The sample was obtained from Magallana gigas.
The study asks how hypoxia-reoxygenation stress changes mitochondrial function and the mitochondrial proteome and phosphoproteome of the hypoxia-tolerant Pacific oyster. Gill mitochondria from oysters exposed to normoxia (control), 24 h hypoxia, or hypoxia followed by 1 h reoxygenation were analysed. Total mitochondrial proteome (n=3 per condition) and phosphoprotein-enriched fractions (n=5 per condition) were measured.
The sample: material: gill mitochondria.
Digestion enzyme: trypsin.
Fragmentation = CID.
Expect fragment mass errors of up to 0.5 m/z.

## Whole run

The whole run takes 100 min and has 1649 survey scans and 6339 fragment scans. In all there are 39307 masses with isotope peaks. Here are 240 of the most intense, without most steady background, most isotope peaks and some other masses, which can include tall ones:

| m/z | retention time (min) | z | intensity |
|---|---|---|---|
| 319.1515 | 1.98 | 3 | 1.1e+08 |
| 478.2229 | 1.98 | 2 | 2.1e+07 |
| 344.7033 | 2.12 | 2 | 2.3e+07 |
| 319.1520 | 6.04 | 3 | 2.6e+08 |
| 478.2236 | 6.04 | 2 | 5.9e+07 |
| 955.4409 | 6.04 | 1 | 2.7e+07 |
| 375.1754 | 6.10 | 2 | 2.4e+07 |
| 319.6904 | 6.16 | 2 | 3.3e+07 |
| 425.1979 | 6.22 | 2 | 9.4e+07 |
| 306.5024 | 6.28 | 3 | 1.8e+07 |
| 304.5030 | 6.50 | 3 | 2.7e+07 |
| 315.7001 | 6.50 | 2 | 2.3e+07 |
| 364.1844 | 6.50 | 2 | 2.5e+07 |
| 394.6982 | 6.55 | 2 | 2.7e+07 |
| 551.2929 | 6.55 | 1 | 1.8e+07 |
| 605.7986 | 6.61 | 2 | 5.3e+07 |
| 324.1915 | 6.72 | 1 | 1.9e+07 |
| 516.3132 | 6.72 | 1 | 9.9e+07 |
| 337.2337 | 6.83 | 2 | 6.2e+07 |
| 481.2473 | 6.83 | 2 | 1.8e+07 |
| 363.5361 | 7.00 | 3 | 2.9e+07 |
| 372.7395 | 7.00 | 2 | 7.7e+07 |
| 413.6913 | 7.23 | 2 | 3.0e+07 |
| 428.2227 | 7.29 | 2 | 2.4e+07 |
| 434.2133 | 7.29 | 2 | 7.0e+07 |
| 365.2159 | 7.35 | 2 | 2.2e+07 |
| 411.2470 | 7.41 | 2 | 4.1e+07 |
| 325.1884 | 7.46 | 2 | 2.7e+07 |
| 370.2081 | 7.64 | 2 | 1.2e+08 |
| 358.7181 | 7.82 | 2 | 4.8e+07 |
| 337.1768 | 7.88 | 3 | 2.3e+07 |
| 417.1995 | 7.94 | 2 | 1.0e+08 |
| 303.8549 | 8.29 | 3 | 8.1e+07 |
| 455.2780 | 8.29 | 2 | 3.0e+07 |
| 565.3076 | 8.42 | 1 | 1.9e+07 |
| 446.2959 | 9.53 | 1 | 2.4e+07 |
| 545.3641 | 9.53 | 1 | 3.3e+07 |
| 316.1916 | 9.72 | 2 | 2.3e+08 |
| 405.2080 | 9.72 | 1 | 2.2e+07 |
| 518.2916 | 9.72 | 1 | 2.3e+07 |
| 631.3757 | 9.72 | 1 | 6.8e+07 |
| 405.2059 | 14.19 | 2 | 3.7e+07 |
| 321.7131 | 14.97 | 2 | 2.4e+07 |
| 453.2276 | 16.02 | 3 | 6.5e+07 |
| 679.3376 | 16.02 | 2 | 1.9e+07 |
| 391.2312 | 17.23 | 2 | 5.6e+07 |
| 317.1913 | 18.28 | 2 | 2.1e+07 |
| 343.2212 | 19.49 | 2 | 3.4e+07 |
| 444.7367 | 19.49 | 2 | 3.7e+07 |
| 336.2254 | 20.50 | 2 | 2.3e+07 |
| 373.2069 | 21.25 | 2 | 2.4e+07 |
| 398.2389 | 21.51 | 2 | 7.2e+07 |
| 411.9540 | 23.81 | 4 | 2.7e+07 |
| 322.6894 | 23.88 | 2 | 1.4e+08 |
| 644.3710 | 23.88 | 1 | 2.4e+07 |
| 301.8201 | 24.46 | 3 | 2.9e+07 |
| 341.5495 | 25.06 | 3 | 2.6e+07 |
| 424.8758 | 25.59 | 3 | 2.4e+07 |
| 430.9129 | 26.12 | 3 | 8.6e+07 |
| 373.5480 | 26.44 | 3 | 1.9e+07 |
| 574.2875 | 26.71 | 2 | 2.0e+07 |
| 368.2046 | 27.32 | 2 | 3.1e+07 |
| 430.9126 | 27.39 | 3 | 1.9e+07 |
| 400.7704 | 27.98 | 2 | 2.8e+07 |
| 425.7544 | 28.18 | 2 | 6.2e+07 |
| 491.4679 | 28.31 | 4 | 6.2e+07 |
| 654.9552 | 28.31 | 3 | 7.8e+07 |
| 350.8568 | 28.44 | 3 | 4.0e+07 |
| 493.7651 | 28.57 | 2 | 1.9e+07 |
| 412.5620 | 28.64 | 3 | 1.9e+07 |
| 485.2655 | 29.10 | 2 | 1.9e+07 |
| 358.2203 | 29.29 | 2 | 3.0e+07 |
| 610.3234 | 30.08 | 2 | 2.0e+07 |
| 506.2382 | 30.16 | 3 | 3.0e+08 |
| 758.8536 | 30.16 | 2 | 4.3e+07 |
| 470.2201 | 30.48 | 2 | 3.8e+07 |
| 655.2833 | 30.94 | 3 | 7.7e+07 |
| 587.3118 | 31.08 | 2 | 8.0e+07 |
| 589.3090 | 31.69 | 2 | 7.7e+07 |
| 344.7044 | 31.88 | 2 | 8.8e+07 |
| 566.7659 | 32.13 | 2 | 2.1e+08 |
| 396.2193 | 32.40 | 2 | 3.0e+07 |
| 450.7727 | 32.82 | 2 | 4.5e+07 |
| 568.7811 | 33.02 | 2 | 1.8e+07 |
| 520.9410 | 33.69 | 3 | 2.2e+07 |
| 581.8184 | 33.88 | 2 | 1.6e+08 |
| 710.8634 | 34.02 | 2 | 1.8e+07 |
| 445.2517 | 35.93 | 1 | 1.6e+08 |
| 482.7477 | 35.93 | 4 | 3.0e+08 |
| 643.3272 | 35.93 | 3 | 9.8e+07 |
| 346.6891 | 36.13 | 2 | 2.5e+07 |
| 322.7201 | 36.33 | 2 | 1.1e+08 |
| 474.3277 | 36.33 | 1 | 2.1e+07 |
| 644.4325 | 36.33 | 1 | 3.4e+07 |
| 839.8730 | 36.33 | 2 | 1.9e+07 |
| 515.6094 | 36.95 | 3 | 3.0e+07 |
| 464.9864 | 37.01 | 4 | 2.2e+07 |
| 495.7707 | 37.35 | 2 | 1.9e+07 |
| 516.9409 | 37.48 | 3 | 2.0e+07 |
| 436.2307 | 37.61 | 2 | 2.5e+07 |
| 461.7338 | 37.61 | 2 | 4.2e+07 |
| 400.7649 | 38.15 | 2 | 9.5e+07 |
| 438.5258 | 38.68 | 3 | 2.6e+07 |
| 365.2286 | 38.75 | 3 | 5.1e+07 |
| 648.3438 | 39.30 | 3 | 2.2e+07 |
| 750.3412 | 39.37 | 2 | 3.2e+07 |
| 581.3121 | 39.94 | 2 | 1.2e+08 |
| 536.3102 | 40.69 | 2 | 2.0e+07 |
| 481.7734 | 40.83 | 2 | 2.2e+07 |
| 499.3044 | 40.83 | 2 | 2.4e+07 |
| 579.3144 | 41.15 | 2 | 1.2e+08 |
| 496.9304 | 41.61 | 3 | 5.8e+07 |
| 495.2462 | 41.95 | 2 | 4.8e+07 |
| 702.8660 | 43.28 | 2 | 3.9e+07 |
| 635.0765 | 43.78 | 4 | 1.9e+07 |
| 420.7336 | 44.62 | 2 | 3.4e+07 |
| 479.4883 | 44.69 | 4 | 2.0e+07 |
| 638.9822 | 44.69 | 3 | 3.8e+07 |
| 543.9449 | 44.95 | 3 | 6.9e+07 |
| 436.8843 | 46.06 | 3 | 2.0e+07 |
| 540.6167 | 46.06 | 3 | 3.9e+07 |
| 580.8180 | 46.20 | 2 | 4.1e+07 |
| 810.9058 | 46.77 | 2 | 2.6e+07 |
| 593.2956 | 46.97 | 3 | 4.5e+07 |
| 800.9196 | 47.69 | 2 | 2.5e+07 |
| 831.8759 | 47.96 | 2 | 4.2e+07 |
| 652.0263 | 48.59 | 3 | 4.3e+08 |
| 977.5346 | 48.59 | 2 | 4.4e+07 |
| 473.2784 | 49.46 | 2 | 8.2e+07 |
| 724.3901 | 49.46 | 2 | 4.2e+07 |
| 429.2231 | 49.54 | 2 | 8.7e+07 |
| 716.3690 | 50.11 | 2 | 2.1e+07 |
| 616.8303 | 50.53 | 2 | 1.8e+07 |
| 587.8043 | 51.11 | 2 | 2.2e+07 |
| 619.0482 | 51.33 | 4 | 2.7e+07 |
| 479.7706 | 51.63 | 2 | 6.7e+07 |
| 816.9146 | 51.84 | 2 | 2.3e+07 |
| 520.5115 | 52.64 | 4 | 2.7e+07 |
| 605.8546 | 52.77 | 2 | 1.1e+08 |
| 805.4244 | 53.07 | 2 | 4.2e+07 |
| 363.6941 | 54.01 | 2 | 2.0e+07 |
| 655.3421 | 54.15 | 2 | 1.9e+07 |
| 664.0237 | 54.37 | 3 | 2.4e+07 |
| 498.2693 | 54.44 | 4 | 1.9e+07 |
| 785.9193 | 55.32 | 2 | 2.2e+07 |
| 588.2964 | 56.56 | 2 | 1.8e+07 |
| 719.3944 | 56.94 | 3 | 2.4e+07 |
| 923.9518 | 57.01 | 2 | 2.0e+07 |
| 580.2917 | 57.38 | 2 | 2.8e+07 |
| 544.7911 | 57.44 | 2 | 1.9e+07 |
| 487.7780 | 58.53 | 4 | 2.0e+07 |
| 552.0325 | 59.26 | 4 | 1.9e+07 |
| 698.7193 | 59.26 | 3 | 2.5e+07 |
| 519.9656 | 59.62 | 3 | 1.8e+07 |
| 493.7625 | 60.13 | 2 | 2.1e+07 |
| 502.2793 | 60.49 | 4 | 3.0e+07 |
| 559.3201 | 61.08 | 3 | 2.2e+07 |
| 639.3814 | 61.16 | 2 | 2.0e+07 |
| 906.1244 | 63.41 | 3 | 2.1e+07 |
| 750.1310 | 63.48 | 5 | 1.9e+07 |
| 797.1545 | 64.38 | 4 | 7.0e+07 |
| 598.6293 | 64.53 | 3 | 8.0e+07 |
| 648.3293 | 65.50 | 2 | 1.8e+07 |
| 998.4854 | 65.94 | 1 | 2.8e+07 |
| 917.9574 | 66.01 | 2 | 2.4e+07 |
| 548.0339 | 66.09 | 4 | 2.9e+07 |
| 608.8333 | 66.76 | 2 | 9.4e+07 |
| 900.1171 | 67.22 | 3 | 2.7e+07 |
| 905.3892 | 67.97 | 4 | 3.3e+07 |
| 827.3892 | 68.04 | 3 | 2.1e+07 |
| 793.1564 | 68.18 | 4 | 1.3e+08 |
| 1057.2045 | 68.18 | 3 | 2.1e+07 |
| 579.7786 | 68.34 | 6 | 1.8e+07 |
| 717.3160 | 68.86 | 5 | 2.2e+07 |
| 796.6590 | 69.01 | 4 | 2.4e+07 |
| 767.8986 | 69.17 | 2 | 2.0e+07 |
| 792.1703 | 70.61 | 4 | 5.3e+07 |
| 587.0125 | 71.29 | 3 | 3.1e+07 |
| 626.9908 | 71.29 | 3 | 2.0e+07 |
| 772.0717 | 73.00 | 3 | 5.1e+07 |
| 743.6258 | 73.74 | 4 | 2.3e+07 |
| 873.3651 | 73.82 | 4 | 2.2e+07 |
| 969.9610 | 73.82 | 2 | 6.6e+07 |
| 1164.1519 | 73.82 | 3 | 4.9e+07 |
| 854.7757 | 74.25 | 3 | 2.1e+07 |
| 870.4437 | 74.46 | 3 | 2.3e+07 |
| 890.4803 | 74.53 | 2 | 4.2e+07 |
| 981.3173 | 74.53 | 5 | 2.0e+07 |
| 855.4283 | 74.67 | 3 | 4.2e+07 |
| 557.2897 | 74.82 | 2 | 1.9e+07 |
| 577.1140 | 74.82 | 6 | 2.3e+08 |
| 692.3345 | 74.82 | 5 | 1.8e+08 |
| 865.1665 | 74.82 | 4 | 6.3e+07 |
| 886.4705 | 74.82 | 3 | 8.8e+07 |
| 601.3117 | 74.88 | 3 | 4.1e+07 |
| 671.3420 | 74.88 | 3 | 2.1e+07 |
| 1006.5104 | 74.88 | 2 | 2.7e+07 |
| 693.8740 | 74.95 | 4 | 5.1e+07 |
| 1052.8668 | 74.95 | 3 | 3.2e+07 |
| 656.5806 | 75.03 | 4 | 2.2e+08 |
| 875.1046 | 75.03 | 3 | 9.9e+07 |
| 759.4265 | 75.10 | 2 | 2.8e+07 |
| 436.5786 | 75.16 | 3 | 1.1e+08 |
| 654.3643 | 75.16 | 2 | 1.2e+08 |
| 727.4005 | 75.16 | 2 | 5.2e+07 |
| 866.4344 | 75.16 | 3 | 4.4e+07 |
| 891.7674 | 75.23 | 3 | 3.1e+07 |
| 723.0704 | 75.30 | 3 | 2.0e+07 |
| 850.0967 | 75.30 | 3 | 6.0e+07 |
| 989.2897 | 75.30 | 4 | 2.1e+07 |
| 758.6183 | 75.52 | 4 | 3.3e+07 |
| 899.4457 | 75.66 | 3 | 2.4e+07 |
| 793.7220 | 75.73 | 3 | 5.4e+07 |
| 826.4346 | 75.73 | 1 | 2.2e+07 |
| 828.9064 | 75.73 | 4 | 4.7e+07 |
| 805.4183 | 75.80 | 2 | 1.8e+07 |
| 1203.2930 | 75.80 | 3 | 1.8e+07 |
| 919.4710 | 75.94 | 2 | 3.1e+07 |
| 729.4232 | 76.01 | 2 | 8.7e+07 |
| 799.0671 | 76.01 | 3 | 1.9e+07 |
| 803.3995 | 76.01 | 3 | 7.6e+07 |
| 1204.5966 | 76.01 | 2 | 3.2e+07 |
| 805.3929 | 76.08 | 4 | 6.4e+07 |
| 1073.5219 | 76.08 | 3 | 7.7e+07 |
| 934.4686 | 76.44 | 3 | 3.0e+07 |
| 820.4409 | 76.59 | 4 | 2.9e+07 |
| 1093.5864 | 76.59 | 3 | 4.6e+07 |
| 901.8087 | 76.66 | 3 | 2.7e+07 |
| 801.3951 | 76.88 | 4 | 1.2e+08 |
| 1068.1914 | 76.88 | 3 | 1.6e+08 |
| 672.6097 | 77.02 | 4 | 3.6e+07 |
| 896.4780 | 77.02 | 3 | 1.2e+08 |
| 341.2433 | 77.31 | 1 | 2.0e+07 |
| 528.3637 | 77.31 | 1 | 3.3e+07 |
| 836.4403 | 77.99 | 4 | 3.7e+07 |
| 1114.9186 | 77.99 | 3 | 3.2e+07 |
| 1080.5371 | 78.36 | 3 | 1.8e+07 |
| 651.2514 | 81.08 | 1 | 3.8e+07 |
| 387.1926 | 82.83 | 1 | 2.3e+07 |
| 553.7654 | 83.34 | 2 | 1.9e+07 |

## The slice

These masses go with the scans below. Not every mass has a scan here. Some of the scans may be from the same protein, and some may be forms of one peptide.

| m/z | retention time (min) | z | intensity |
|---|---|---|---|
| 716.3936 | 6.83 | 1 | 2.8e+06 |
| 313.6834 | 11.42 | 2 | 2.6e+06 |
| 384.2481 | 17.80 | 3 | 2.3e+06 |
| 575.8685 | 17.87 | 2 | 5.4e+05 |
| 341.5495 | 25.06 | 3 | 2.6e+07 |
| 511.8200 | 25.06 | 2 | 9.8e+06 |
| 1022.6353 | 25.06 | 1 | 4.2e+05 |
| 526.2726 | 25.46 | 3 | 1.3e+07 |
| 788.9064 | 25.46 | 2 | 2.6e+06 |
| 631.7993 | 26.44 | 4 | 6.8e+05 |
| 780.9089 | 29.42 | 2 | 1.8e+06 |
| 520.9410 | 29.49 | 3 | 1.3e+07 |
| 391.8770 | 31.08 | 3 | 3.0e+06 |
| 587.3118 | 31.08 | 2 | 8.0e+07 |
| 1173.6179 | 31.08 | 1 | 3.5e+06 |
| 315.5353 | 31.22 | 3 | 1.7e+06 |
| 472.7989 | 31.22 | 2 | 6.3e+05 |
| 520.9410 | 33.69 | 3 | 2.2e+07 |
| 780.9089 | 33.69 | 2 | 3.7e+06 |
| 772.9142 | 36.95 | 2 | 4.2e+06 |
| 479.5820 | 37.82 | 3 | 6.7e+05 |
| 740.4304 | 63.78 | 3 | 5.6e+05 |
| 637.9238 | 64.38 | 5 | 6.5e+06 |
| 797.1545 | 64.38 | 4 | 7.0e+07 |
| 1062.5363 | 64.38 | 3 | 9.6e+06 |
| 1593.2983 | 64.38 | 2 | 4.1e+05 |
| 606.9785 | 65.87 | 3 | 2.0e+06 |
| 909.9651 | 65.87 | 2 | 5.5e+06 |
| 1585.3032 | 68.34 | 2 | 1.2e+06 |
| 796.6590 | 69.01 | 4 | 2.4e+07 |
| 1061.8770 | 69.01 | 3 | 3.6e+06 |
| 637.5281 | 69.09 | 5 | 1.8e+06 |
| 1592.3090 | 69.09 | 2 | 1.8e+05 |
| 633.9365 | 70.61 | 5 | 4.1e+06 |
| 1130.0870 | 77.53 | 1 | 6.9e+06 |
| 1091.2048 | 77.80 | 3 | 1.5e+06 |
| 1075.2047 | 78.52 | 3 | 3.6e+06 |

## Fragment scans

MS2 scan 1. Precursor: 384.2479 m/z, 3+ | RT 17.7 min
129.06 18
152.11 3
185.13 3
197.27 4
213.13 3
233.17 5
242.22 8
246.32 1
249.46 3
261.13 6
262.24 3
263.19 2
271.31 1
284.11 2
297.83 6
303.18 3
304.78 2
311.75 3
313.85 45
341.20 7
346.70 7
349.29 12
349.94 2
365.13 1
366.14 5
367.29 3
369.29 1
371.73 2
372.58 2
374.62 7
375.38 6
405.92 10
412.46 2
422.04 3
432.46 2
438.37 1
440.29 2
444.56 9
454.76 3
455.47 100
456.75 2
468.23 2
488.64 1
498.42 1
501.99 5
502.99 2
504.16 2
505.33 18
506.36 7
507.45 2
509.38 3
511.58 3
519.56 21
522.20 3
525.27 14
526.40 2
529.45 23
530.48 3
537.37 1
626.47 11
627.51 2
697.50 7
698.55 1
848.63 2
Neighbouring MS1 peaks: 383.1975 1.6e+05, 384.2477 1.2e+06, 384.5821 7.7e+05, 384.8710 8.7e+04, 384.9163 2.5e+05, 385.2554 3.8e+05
What each peak is: 129.06 is y_1-H2O | 242.22 is b_2 | 303.18 is y_2 | 311.75 is b_6^2 | 313.85 is y_5^2 | 349.29 is y_6^2 | 405.92 is y_7^2 | 455.47 is y_8^2 | 519.56 is y_9^2 | 525.27 is b_5 | 526.40 is b_5+i | 529.45 is y_4 | 530.48 is y_4+i | 626.47 is y_5 | 627.51 is y_5+i | 697.50 is y_6 | 698.55 is y_6+i
Candidates, best first:
* IKVIAPPERK: almost certain, 99%

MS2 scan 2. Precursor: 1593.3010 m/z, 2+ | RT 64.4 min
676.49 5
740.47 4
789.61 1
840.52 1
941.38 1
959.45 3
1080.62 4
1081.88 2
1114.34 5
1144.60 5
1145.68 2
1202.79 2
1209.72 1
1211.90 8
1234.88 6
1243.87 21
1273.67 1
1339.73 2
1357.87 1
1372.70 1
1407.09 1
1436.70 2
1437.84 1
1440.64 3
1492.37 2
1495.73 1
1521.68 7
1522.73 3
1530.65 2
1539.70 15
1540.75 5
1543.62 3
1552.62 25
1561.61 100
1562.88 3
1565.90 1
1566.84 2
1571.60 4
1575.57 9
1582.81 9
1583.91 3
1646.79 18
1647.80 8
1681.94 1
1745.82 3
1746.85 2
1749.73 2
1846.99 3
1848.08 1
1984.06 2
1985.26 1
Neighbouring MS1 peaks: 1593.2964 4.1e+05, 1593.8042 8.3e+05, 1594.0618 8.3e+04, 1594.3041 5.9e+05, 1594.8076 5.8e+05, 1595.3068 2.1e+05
What each peak is: 740.47 is y_6 | 959.45 is b_10 | 1114.34 is y_20^2 | 1144.60 is y_10 | 1145.68 is y_10+i | 1243.87 is y_23^2 | 1273.67 is y_11 | 1339.73 is b_14 | 1436.70 is y_12 | 1437.84 is y_12+i | 1440.64 is b_15 | 1521.68 is b_16-H2O | 1539.70 is b_16 | 1540.75 is b_16+i | 1646.79 is y_14 | 1647.80 is y_14+i | 1745.82 is y_15 | 1746.85 is y_15+i | 1846.99 is y_16 | 1848.08 is y_16+i
Candidates, best first:
* TTGIVLDSGDGVSHTVPIYEGYALPHAIM(+15.99)R: highly likely, 90%

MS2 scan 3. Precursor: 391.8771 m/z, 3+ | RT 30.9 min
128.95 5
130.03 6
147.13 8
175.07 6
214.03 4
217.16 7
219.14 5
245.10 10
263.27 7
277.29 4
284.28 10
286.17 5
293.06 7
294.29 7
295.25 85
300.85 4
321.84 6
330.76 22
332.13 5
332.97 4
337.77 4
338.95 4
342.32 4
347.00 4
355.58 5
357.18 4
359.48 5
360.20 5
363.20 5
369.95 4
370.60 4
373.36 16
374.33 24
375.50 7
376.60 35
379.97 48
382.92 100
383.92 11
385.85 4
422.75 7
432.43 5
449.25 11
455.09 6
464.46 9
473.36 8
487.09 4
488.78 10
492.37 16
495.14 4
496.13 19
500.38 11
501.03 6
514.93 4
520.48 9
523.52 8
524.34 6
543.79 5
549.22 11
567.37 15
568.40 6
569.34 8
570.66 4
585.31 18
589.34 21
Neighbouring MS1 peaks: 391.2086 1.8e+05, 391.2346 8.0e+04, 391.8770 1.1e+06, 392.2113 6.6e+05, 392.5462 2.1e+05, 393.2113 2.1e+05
What each peak is: 147.13 is y_1 | 284.28 is b_6-H2O^2 | 295.25 is y_5^2 | 330.76 is y_6^2 | 464.46 is y_9-H2O^2 | 473.36 is y_9^2 | 492.37 is y_4 | 567.37 is b_6-H2O | 568.40 is b_6-H2O+i | 585.31 is b_6 | 589.34 is y_5
Candidates, best first:
* EVTALAPPTM(+15.99)K: almost certain, 99%

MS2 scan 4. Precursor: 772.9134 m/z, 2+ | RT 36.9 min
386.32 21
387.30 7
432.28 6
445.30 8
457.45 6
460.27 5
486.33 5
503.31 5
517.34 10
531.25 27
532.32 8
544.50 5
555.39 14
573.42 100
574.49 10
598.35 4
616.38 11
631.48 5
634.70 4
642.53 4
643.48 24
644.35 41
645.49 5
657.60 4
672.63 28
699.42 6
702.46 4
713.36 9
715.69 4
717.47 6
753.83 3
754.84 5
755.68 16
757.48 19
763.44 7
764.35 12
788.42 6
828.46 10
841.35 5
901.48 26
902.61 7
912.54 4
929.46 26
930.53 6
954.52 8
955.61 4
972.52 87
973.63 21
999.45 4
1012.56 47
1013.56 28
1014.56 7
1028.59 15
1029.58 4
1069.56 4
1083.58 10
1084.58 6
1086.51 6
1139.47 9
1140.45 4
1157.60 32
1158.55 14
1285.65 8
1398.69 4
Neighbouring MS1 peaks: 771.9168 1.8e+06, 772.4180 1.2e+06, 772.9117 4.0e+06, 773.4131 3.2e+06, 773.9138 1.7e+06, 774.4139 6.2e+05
What each peak is: 517.34 is b_4 | 555.39 is y_5-H2O | 573.42 is y_5 | 574.49 is y_5+i | 598.35 is b_5-H2O | 616.38 is b_5 | 643.48 is y_12^2 | 644.35 is y_6 | 645.49 is y_6+i | 699.42 is b_6-H2O | 717.47 is b_6 | 757.48 is y_7 | 788.42 is b_7 | 828.46 is y_8 | 901.48 is b_8 | 902.61 is b_8+i | 912.54 is y_9-NH3 | 929.46 is y_9 | 930.53 is y_9+i | 954.52 is b_9-H2O | 972.52 is b_9 | 973.63 is b_9+i | 1028.59 is y_10 | 1029.58 is y_10+i | 1069.56 is b_10 | 1157.60 is y_11 | 1158.55 is y_11+i | 1285.65 is y_12 | 1398.69 is b_13
Candidates, best first:
* MQKEVTALAPPTMK: almost certain, 99%

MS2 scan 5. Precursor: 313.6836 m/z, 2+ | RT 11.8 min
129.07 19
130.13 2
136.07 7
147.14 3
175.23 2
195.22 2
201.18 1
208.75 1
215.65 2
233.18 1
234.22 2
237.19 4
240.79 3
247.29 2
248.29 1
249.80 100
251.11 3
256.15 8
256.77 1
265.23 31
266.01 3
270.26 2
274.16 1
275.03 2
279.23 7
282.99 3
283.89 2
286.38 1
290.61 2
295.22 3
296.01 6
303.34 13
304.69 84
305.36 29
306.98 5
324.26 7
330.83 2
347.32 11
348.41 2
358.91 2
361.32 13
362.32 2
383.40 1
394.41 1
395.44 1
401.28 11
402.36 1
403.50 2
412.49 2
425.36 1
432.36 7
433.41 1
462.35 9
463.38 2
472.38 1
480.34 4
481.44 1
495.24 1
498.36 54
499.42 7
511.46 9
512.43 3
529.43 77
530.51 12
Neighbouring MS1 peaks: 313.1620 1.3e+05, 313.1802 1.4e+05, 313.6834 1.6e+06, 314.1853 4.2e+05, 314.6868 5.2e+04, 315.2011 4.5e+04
What each peak is: no ion series assigned
Candidates, best first: unassigned

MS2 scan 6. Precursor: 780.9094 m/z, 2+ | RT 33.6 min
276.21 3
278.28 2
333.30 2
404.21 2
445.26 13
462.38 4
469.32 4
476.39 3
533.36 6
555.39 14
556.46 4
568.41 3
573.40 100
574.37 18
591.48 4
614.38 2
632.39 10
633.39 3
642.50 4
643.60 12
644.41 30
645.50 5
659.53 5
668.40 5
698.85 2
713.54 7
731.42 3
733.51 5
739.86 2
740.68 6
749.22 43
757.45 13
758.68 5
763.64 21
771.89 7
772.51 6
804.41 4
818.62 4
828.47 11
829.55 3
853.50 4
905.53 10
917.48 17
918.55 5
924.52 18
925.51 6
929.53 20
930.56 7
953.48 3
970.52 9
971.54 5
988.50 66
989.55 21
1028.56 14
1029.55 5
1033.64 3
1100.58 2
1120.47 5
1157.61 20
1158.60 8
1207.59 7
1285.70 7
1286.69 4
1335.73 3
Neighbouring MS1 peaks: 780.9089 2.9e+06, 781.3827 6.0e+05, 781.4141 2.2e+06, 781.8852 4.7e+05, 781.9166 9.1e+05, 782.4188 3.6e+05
Against scan 4, the neutral mass is about 15.99 Da heavier. Recurring here: that scan's y_6, y_7, y_8, y_9, y_10, y_11, y_12 and y_12^2. Shifted by that mass: that scan's b_4 to 533.36, b_5 to 632.39, b_6 to 733.51, b_7 to 804.41, b_8 to 917.48.
What each peak is: 276.21 is b_2 | 278.28 is y_2 | 404.21 is b_3 | 476.39 is y_4 | 533.36 is b_4 | 555.39 is y_5-H2O | 556.46 is y_5-H2O+i | 573.40 is y_5 | 574.37 is y_5+i | 614.38 is b_5-H2O | 632.39 is b_5 | 633.39 is b_5+i | 643.60 is y_12^2 | 644.41 is y_6 | 645.50 is y_6+i | 733.51 is b_6 | 757.45 is y_7 | 771.89 is prec-H2O^2 | 804.41 is b_7 | 828.47 is y_8 | 829.55 is y_8+i | 917.48 is b_8 | 918.55 is b_8+i | 929.53 is y_9 | 930.56 is y_9+i | 970.52 is b_9-H2O | 988.50 is b_9 | 989.55 is b_9+i | 1028.56 is y_10 | 1029.55 is y_10+i | 1157.61 is y_11 | 1158.60 is y_11+i | 1285.70 is y_12 | 1286.69 is y_12+i
Candidates, best first:
* M(+15.99)QKEVTALAPPTMK: almost certain, 99%

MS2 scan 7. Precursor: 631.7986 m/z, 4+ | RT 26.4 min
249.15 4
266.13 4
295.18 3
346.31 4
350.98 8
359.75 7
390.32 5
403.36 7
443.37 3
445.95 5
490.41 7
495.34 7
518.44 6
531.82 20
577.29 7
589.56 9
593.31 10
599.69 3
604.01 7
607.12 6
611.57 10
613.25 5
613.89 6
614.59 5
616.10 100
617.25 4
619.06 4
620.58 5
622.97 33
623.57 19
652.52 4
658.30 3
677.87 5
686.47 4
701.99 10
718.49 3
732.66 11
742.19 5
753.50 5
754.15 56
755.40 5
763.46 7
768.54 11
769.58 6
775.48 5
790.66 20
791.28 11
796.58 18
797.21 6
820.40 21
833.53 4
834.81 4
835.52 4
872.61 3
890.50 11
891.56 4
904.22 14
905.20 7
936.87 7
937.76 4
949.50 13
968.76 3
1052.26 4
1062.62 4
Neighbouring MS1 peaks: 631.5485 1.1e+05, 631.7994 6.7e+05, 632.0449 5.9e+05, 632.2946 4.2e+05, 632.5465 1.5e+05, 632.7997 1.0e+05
What each peak is: 266.13 is b_2 | 390.32 is y_3 | 518.44 is y_4 | 531.82 is y_14-H2O^3 | 589.56 is y_5 | 611.57 is y_11-H2O^2 | 686.47 is b_13^2 | 718.49 is y_6 | 833.53 is y_7 | 890.50 is y_8 | 891.56 is y_8+i
Candidates, best first:
* HQGVMVGM(+15.99)GQKDSYVGDEAQSKR picked at isotope +1: about even, 60%
* HQGVMVGM(+15.99)GMRSTFVGDEAQSKR: less likely, 20%
More than one peptide fits the precursor and some of the fragments.

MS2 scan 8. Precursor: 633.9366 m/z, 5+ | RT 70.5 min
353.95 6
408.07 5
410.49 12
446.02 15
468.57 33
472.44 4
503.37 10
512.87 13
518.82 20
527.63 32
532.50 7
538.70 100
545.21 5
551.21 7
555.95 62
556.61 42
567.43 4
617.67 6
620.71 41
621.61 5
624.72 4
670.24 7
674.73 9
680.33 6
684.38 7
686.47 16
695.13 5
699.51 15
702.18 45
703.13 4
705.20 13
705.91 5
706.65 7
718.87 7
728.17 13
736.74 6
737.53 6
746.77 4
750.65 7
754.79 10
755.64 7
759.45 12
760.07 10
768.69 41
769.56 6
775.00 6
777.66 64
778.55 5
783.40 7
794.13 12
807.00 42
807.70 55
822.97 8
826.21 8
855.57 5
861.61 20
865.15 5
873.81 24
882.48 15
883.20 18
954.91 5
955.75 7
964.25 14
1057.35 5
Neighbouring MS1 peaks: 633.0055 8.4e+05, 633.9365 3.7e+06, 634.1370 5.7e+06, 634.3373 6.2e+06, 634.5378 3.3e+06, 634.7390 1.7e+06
What each peak is: 410.49 is y_7^2 | 446.02 is y_8^2 | 527.63 is y_9^2 | 555.95 is y_10^2 | 567.43 is b_6-H2O | 702.18 is y_12^2 | 728.17 is b_15^2 | 759.45 is a_8 | 777.66 is b_16^2 | 794.13 is y_22^3 | 807.00 is y_14^2 | 822.97 is y_23^3 | 826.21 is b_17^2 | 882.48 is b_18^2 | 964.25 is b_19^2
Candidates, best first:
* TTGIVLDSGDGVTHTVPIYEGYALPHAILR: more likely than not, 75%
* TTGIVLDSGDGVTHTVPIYEGYALPHAIIR: less likely, 25%
Mass alone cannot separate the I and L versions.

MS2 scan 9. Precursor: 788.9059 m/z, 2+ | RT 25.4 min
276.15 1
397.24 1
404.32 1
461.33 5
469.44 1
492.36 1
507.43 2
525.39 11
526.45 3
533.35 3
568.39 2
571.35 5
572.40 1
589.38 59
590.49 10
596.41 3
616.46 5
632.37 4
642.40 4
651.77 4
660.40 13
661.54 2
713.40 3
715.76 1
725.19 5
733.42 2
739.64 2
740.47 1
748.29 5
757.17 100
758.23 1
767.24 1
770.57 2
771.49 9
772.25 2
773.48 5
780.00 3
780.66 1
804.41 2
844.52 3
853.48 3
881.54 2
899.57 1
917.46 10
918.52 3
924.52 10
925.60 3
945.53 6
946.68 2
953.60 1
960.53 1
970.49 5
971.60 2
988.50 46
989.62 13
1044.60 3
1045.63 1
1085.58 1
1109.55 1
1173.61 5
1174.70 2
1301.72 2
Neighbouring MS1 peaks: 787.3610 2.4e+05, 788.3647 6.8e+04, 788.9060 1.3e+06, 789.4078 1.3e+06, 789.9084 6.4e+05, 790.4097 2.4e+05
Against scan 6, the neutral mass is about 15.99 Da heavier. Recurring here: that scan's b_4, b_5, b_7, b_8 and b_9. Shifted by that mass: that scan's y_5 to 589.38, y_6 to 660.40, y_7 to 773.48, y_8 to 844.52, y_9 to 945.53.
What each peak is: 533.35 is b_4 | 571.35 is y_5-H2O | 572.40 is y_5-H2O+i | 589.38 is y_5 | 590.49 is y_5+i | 632.37 is b_5 | 660.40 is y_6 | 661.54 is y_6+i | 773.48 is y_7 | 780.00 is prec-H2O^2 | 804.41 is b_7 | 844.52 is y_8 | 917.46 is b_8 | 918.52 is b_8+i | 945.53 is y_9 | 946.68 is y_9+i | 970.49 is b_9-H2O | 988.50 is b_9 | 989.62 is b_9+i | 1044.60 is y_10 | 1045.63 is y_10+i | 1085.58 is b_10 | 1173.61 is y_11 | 1174.70 is y_11+i
Candidates, best first:
* M(+15.99)QKEVTALAPPTM(+15.99)K: almost certain, 99%

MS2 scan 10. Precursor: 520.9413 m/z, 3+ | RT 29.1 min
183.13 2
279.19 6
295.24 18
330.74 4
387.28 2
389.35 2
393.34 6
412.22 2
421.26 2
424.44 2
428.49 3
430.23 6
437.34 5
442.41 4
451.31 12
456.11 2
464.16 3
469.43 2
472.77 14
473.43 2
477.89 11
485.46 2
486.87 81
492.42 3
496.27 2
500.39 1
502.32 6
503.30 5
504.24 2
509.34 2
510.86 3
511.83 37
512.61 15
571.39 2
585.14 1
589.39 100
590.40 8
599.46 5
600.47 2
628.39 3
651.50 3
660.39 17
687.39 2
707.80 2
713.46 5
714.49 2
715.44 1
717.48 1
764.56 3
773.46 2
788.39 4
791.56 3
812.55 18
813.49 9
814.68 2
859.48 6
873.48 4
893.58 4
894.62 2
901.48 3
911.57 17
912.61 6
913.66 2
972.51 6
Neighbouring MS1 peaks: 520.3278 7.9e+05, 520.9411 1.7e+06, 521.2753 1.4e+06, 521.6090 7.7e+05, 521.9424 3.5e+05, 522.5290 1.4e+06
Relative to scan 9, the neutral mass is about 16.00 Da lighter. The peaks in common include scan 9's y_5, y_6 and y_7. Shifted by that mass: that scan's b_7 to 788.39, b_8 to 901.48, b_9 to 972.51.
What each peak is: 295.24 is y_5^2 | 451.31 is b_8^2 | 473.43 is y_9^2 | 477.89 is b_9-H2O^2 | 486.87 is b_9^2 | 492.42 is y_4 | 571.39 is y_5-H2O | 589.39 is y_5 | 590.40 is y_5+i | 651.50 is y_12^2 | 660.39 is y_6 | 773.46 is y_7 | 788.39 is b_7 | 901.48 is b_8 | 972.51 is b_9
Candidates, best first:
* MQKEVTALAPPTM(+15.99)K: almost certain, 99%

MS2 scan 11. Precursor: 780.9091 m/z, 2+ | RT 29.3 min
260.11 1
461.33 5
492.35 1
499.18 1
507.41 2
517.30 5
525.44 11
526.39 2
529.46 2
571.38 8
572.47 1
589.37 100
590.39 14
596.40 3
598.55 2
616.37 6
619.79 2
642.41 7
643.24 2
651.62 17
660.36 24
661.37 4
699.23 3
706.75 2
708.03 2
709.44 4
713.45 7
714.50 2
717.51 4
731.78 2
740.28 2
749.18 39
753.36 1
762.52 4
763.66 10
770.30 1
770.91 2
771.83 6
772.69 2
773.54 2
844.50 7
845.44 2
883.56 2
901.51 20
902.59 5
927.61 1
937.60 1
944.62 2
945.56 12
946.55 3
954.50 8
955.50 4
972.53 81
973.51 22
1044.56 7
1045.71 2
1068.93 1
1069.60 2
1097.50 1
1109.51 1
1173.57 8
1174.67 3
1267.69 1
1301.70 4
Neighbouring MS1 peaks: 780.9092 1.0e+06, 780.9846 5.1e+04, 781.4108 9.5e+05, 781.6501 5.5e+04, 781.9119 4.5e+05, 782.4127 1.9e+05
The same neutral mass as scan 10, at another charge and at about the same time. Recurring here: scan 10's b_8, b_9, y_5, y_6 and y_12^2.
What each peak is: 517.30 is b_4 | 571.38 is y_5-H2O | 572.47 is y_5-H2O+i | 589.37 is y_5 | 590.39 is y_5+i | 616.37 is b_5 | 651.62 is y_12^2 | 660.36 is y_6 | 661.37 is y_6+i | 717.51 is b_6 | 844.50 is y_8 | 845.44 is y_8+i | 901.51 is b_8 | 902.59 is b_8+i | 945.56 is y_9 | 946.55 is y_9+i | 954.50 is b_9-H2O | 972.53 is b_9 | 973.51 is b_9+i | 1044.56 is y_10 | 1045.71 is y_10+i | 1069.60 is b_10 | 1173.57 is y_11 | 1174.67 is y_11+i | 1267.69 is b_12 | 1301.70 is y_12
Candidates, best first:
* MQKEVTALAPPTM(+15.99)K: almost certain, 99%

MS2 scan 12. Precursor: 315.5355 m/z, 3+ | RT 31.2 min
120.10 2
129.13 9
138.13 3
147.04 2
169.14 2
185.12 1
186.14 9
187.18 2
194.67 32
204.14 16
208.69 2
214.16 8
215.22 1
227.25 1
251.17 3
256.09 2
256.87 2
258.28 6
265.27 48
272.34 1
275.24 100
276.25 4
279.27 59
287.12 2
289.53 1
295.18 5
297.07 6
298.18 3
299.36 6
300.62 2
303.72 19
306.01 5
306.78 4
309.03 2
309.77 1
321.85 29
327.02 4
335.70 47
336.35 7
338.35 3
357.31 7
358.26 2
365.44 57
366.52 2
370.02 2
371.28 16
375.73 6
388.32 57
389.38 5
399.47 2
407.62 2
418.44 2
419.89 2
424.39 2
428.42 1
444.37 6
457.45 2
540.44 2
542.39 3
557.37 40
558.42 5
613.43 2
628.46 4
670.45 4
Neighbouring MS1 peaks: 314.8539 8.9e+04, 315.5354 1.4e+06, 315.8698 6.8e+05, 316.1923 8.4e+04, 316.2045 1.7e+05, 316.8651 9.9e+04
What each peak is: 129.13 is y_1-H2O | 194.67 is y_4^2 | 204.14 is y_2 | 251.17 is y_5^2 | 275.24 is y_3 | 279.27 is b_5^2 | 335.70 is b_6^2 or y_7^2 | 371.28 is b_7^2 or y_4-NH3 | 388.32 is y_4 | 389.38 is y_4+i | 444.37 is b_4 | 557.37 is b_5 | 558.42 is b_5+i | 670.45 is b_6
Candidates, best first:
* FKPALLAGK: almost certain, 99%

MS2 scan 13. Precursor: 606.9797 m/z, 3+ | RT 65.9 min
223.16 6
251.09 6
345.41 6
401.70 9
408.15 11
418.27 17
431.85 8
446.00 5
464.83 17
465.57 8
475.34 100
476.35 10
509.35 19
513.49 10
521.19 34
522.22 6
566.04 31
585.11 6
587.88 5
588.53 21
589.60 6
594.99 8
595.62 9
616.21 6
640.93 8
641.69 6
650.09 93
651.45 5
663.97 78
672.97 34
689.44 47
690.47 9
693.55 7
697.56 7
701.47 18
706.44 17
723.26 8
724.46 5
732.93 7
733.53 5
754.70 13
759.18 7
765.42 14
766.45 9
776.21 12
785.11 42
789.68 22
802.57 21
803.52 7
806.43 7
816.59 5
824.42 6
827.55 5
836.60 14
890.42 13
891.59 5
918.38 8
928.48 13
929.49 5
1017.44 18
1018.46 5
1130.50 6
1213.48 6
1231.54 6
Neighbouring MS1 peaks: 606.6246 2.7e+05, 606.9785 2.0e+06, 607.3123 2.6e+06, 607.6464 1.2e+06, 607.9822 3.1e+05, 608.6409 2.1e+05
What each peak is: 223.16 is a_2 | 251.09 is b_2 | 345.41 is y_6^2 | 418.27 is y_3 | 475.34 is y_4 | 476.35 is y_4+i | 509.35 is b_9^2 | 566.04 is b_10^2 | 588.53 is y_5 | 589.60 is y_5+i | 663.97 is y_12^2 | 672.97 is b_12^2 | 689.44 is y_6 | 690.47 is y_6+i | 701.47 is b_13^2 | 776.21 is y_14-H2O^2 | 785.11 is y_14^2 | 802.57 is y_7 | 803.52 is y_7+i | 918.38 is b_8 | 1017.44 is b_9 | 1018.46 is b_9+i
Candidates, best first:
* SYELPDGRVITIGNER: almost certain, 99%

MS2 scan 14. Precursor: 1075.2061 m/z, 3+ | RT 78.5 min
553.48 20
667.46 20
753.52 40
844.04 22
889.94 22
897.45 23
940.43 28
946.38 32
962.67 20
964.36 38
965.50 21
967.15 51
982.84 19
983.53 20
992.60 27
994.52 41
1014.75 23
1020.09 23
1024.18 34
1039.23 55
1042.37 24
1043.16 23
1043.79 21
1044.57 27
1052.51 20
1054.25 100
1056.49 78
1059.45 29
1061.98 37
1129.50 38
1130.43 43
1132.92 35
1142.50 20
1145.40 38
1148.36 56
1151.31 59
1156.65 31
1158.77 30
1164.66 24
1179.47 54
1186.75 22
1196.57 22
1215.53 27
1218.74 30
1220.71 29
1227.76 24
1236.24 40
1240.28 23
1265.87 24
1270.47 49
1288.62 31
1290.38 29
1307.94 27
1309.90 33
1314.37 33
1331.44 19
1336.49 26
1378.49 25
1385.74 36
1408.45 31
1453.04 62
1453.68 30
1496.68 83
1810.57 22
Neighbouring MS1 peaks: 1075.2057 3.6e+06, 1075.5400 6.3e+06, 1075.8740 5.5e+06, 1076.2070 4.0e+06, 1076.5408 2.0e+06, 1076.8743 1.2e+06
What each peak is: 553.48 is y_5 | 753.52 is y_7 | 1129.50 is b_9 | 1130.43 is b_20^2 | 1164.66 is y_11 | 1179.47 is b_21^2 | 1215.53 is a_10 | 1236.24 is b_22^2 | 1336.49 is b_24^2 | 1453.04 is b_26^2 | 1496.68 is b_27^2 or y_27^2
Candidates, best first:
* MTQIMFETFNAPAMYVAIQAVLSLYASGR: highly likely, 90%

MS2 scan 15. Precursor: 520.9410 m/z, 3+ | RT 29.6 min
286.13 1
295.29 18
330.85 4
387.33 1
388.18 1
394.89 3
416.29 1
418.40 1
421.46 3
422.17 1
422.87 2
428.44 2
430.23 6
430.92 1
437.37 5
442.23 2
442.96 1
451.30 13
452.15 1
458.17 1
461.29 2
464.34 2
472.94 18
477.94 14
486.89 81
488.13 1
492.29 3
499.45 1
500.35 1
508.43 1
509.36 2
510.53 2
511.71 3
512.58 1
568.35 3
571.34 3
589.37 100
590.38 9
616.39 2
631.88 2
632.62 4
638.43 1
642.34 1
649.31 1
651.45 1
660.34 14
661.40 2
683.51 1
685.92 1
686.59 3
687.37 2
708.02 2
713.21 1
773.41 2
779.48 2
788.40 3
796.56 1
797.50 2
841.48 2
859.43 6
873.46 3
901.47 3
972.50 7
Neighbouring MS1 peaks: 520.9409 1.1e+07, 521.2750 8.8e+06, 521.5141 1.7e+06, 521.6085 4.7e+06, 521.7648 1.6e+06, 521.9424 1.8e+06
Same precursor as scan 10. The peaks in common include that scan's b_8^2, b_9, b_9^2, y_4, y_5, y_5^2, y_6 and y_7.
What each peak is: 295.29 is y_5^2 | 330.85 is y_6^2 | 394.89 is b_7^2 | 442.23 is b_8-H2O^2 | 451.30 is b_8^2 | 464.34 is y_9-H2O^2 | 477.94 is b_9-H2O^2 | 486.89 is b_9^2 | 492.29 is y_4 | 571.34 is y_5-H2O | 589.37 is y_5 | 590.38 is y_5+i | 660.34 is y_6 | 661.40 is y_6+i | 773.41 is y_7 | 788.40 is b_7 | 901.47 is b_8 | 972.50 is b_9
Candidates, best first:
* MQKEVTALAPPTM(+15.99)K: almost certain, 99%

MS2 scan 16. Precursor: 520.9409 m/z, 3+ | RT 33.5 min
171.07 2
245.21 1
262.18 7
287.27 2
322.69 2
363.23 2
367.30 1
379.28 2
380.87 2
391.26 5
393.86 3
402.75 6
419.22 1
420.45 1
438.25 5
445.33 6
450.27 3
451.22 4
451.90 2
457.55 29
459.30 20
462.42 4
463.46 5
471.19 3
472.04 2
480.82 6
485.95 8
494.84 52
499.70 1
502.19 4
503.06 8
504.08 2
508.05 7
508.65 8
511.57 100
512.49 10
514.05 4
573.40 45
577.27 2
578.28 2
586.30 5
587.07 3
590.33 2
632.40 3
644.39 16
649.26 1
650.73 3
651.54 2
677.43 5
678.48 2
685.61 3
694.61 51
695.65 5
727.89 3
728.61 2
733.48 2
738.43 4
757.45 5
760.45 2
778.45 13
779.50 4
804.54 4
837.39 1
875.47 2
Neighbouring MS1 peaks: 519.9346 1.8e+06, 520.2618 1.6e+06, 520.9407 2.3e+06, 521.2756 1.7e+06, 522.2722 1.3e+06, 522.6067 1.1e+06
The same neutral mass as scan 6, in a different charge state and at about the same time. Recurring here: scan 6's b_5, b_7, y_5, y_6 and y_7.
What each peak is: 402.75 is b_7^2 | 459.30 is b_8^2 or y_4-NH3 | 494.84 is b_9^2 | 573.40 is y_5 | 632.40 is b_5 | 644.39 is y_6 | 757.45 is y_7 | 804.54 is b_7
Candidates, best first:
* M(+15.99)QKEVTALAPPTMK: highly likely, 90%

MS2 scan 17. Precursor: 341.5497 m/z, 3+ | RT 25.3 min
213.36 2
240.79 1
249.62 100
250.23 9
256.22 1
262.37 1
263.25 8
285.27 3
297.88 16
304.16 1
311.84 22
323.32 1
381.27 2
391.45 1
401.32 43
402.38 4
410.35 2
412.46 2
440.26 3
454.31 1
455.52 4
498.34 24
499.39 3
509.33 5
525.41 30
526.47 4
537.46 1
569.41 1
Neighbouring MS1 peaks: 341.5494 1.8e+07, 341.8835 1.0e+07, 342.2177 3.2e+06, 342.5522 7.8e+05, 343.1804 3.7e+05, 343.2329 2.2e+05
Relative to scan 1, this peptide measures about 128.09 Da lighter. Recurring here: scan 1's b_5 and b_6^2. Moved by the same mass, divided by the ion's charge: scan 1's y_4 to 401.32 (y_3 here), y_5 to 498.34 (y_4 here), y_5^2 to 249.62 (y_4^2 here), y_6^2 to 285.27 (y_5^2 here), y_9^2 to 455.52 (y_8^2 here).
What each peak is: 249.62 is y_4^2 | 263.25 is b_5^2 | 285.27 is y_5^2 | 311.84 is b_6^2 | 401.32 is y_3 | 402.38 is y_3+i | 455.52 is y_8^2 | 498.34 is y_4 | 499.39 is y_4+i | 525.41 is b_5 | 526.47 is b_5+i
Candidates, best first:
* IKVIAPPER: highly likely, 90%

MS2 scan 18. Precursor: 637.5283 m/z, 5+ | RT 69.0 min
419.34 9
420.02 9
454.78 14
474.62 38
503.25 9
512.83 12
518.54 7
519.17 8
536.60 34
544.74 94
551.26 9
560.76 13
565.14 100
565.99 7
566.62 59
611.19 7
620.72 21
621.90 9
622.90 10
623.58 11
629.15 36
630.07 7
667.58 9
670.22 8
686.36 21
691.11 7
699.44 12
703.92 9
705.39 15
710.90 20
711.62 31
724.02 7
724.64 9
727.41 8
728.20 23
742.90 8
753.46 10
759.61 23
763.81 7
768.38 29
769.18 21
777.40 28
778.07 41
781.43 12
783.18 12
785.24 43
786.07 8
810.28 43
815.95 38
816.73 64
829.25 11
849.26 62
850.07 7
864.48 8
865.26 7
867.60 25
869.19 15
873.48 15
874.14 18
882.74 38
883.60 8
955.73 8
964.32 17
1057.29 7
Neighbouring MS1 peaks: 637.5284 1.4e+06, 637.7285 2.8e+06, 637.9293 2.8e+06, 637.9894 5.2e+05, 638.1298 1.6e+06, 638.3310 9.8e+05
What each peak is: 419.34 is y_3 | 454.78 is y_8^2 | 611.19 is y_16^3 | 710.90 is y_12^2 | 728.20 is b_15^2 | 777.40 is b_16^2 | 815.95 is y_14^2 | 873.48 is b_18-H2O^2 | 882.74 is b_18^2 | 964.32 is b_19^2 | 1057.29 is b_21^2
Candidates, best first:
* TTGIVLDSGDGVTHTVPIYEGYALPHAIMR: highly likely, 90%

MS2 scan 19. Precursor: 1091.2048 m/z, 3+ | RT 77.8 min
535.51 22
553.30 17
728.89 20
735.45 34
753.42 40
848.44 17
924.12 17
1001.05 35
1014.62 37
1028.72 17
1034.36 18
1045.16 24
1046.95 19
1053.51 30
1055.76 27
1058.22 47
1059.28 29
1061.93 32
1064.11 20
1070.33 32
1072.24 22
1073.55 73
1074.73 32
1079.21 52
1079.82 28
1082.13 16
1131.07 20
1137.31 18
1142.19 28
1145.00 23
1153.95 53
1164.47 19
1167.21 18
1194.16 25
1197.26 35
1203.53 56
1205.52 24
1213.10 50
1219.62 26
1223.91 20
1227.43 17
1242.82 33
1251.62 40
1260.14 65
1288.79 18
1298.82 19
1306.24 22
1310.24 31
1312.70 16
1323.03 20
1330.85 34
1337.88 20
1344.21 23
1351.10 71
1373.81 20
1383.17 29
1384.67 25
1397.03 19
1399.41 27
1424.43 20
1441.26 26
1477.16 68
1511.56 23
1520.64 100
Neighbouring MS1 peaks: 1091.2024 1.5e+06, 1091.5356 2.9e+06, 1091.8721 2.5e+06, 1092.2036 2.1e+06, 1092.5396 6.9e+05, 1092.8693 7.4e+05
What each peak is: 553.30 is y_5 | 753.42 is y_7 | 848.44 is y_8-H2O | 1064.11 is y_20^2 | 1145.00 is b_20-H2O^2 | 1153.95 is b_20^2 | 1164.47 is y_11 | 1203.53 is b_21^2 | 1260.14 is b_22^2 | 1477.16 is b_26^2 | 1520.64 is b_27^2
Candidates, best first:
* M(+15.99)TQIMFETFNSPAM(+15.99)YVAIQAVLSLYASGR: less likely, 25%
* MTQIM(+15.99)FETFNSPAM(+15.99)YVAIQAVLSLYASGR: less likely, 15%
* M(+15.99)TQIM(+15.99)FETFNSPAMYVAIQAVLSLYASGR: less likely, 10%
The fragments leave the site open.

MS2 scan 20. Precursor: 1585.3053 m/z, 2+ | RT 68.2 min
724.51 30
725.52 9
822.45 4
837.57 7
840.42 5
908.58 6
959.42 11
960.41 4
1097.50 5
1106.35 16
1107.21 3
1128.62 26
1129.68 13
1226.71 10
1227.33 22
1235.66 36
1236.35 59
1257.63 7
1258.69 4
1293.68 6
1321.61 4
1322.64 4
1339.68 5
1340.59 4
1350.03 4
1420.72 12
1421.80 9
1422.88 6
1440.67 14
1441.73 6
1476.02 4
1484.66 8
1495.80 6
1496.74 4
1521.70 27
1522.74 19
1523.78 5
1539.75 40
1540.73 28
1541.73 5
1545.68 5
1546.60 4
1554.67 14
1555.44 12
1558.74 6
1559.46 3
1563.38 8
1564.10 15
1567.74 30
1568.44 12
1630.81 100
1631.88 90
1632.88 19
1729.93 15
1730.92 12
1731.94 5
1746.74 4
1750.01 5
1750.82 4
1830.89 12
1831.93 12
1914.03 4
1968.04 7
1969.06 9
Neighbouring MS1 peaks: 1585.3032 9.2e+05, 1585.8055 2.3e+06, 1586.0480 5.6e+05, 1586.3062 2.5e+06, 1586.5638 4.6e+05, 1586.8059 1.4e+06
Relative to scan 2, this peptide measures about 15.99 Da lighter. Recurring here: scan 2's b_10, b_14, b_15 and b_16. Moved by the same mass: that scan's y_6 to 724.51, y_10 to 1128.62, y_11 to 1257.63, y_12 to 1420.72, y_14 to 1630.81.
What each peak is: 724.51 is y_6 | 725.52 is y_6+i | 837.57 is y_7 | 908.58 is y_8 | 959.42 is b_10 | 960.41 is b_10+i | 1097.50 is b_12-H2O | 1106.35 is y_20^2 | 1128.62 is y_10 | 1129.68 is y_10+i | 1226.71 is y_23-H2O^2 | 1235.66 is y_23^2 | 1257.63 is y_11 | 1258.69 is y_11+i | 1321.61 is b_14-H2O | 1339.68 is b_14 | 1340.59 is b_14+i | 1420.72 is y_12 | 1421.80 is y_12+i | 1440.67 is b_15 | 1441.73 is b_15+i | 1521.70 is b_16-H2O | 1522.74 is b_16-H2O+i | 1539.75 is b_16 | 1540.73 is b_16+i | 1630.81 is y_14 | 1631.88 is y_14+i | 1729.93 is y_15 | 1730.92 is y_15+i | 1750.01 is b_18 | 1750.82 is b_18+i | 1830.89 is y_16 | 1831.93 is y_16+i | 1968.04 is y_17 | 1969.06 is y_17+i
Candidates, best first:
* TTGIVLDSGDGVSHTVPIYEGYALPHAIMR: almost certain, 99%

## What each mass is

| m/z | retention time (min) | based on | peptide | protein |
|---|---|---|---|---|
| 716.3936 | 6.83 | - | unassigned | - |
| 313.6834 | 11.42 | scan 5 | unassigned | - |
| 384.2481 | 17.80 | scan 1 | IKVIAPPERK | Actin (O17320) |
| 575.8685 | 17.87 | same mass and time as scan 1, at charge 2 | IKVIAPPERK | Actin (O17320) |
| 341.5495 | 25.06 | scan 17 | IKVIAPPER | Actin (O17320) |
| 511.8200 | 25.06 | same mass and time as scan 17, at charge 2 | IKVIAPPER | Actin (O17320) |
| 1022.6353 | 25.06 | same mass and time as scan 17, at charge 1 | IKVIAPPER | Actin (O17320) |
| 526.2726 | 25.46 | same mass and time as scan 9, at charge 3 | M(+15.99)QKEVTALAPPTM(+15.99)K | Actin (O17320) |
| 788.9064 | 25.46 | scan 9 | M(+15.99)QKEVTALAPPTM(+15.99)K | Actin (O17320) |
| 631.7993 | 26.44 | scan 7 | HQGVMVGM(+15.99)GQKDSYVGDEAQSKR picked at isotope +1 (uncertain) | Actin (O17320), if the peptide is right |
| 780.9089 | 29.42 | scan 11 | MQKEVTALAPPTM(+15.99)K | Actin (O17320) |
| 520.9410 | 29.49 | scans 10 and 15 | MQKEVTALAPPTM(+15.99)K | Actin (O17320) |
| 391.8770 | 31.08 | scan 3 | EVTALAPPTM(+15.99)K | Actin (O17320) |
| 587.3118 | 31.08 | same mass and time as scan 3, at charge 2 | EVTALAPPTM(+15.99)K | Actin (O17320) |
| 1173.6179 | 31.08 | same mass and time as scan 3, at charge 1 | EVTALAPPTM(+15.99)K | Actin (O17320) |
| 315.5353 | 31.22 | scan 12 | FKPALLAGK | a variant or close relative of Uncharacterized protein (A0A8W8JNA7) |
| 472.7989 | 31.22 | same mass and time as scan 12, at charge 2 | FKPALLAGK | a variant or close relative of Uncharacterized protein (A0A8W8JNA7) |
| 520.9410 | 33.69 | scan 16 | M(+15.99)QKEVTALAPPTMK | Actin (O17320) |
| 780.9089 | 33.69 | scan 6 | M(+15.99)QKEVTALAPPTMK | Actin (O17320) |
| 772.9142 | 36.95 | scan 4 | MQKEVTALAPPTMK | Actin (O17320) |
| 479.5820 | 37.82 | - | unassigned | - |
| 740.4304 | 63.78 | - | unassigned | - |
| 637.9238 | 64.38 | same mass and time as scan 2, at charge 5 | TTGIVLDSGDGVSHTVPIYEGYALPHAIM(+15.99)R | Actin (O17320) |
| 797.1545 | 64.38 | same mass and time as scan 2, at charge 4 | TTGIVLDSGDGVSHTVPIYEGYALPHAIM(+15.99)R | Actin (O17320) |
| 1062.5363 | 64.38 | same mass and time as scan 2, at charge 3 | TTGIVLDSGDGVSHTVPIYEGYALPHAIM(+15.99)R | Actin (O17320) |
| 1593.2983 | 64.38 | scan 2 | TTGIVLDSGDGVSHTVPIYEGYALPHAIM(+15.99)R | Actin (O17320) |
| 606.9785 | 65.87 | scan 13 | SYELPDGRVITIGNER | a variant or close relative of Actin (O17320) |
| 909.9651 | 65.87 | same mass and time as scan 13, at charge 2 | SYELPDGRVITIGNER | a variant or close relative of Actin (O17320) |
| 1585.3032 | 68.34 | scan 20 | TTGIVLDSGDGVSHTVPIYEGYALPHAIMR | Actin (O17320) |
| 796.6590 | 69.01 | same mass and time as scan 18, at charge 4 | TTGIVLDSGDGVTHTVPIYEGYALPHAIMR | a variant or close relative of Actin (O17320) |
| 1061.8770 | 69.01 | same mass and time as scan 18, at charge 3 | TTGIVLDSGDGVTHTVPIYEGYALPHAIMR | a variant or close relative of Actin (O17320) |
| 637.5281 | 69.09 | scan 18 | TTGIVLDSGDGVTHTVPIYEGYALPHAIMR | a variant or close relative of Actin (O17320) |
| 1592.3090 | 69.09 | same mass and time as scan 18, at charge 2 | TTGIVLDSGDGVTHTVPIYEGYALPHAIMR | a variant or close relative of Actin (O17320) |
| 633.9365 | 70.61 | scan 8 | TTGIVLDSGDGVTHTVPIYEGYALPHAILR (I or L uncertain) | a variant or close relative of Actin (O17320) |
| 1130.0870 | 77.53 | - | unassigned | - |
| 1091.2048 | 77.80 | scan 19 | M(+15.99)TQIMFETFNSPAM(+15.99)YVAIQAVLSLYASGR (only a guess) | Actin (O17320), if the peptide is right |
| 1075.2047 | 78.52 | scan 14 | MTQIMFETFNAPAMYVAIQAVLSLYASGR | a variant or close relative of Actin (O17320) |

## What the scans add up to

- Scans 1, 2, 3, 4, 6, 8, 9, 10, 11, 13, 14, 15, 16, 17, 18 and 20: 9 peptides of Actin (O17320, Magallana gigas) or of its close relatives. Scans 7 and 19 may belong here too.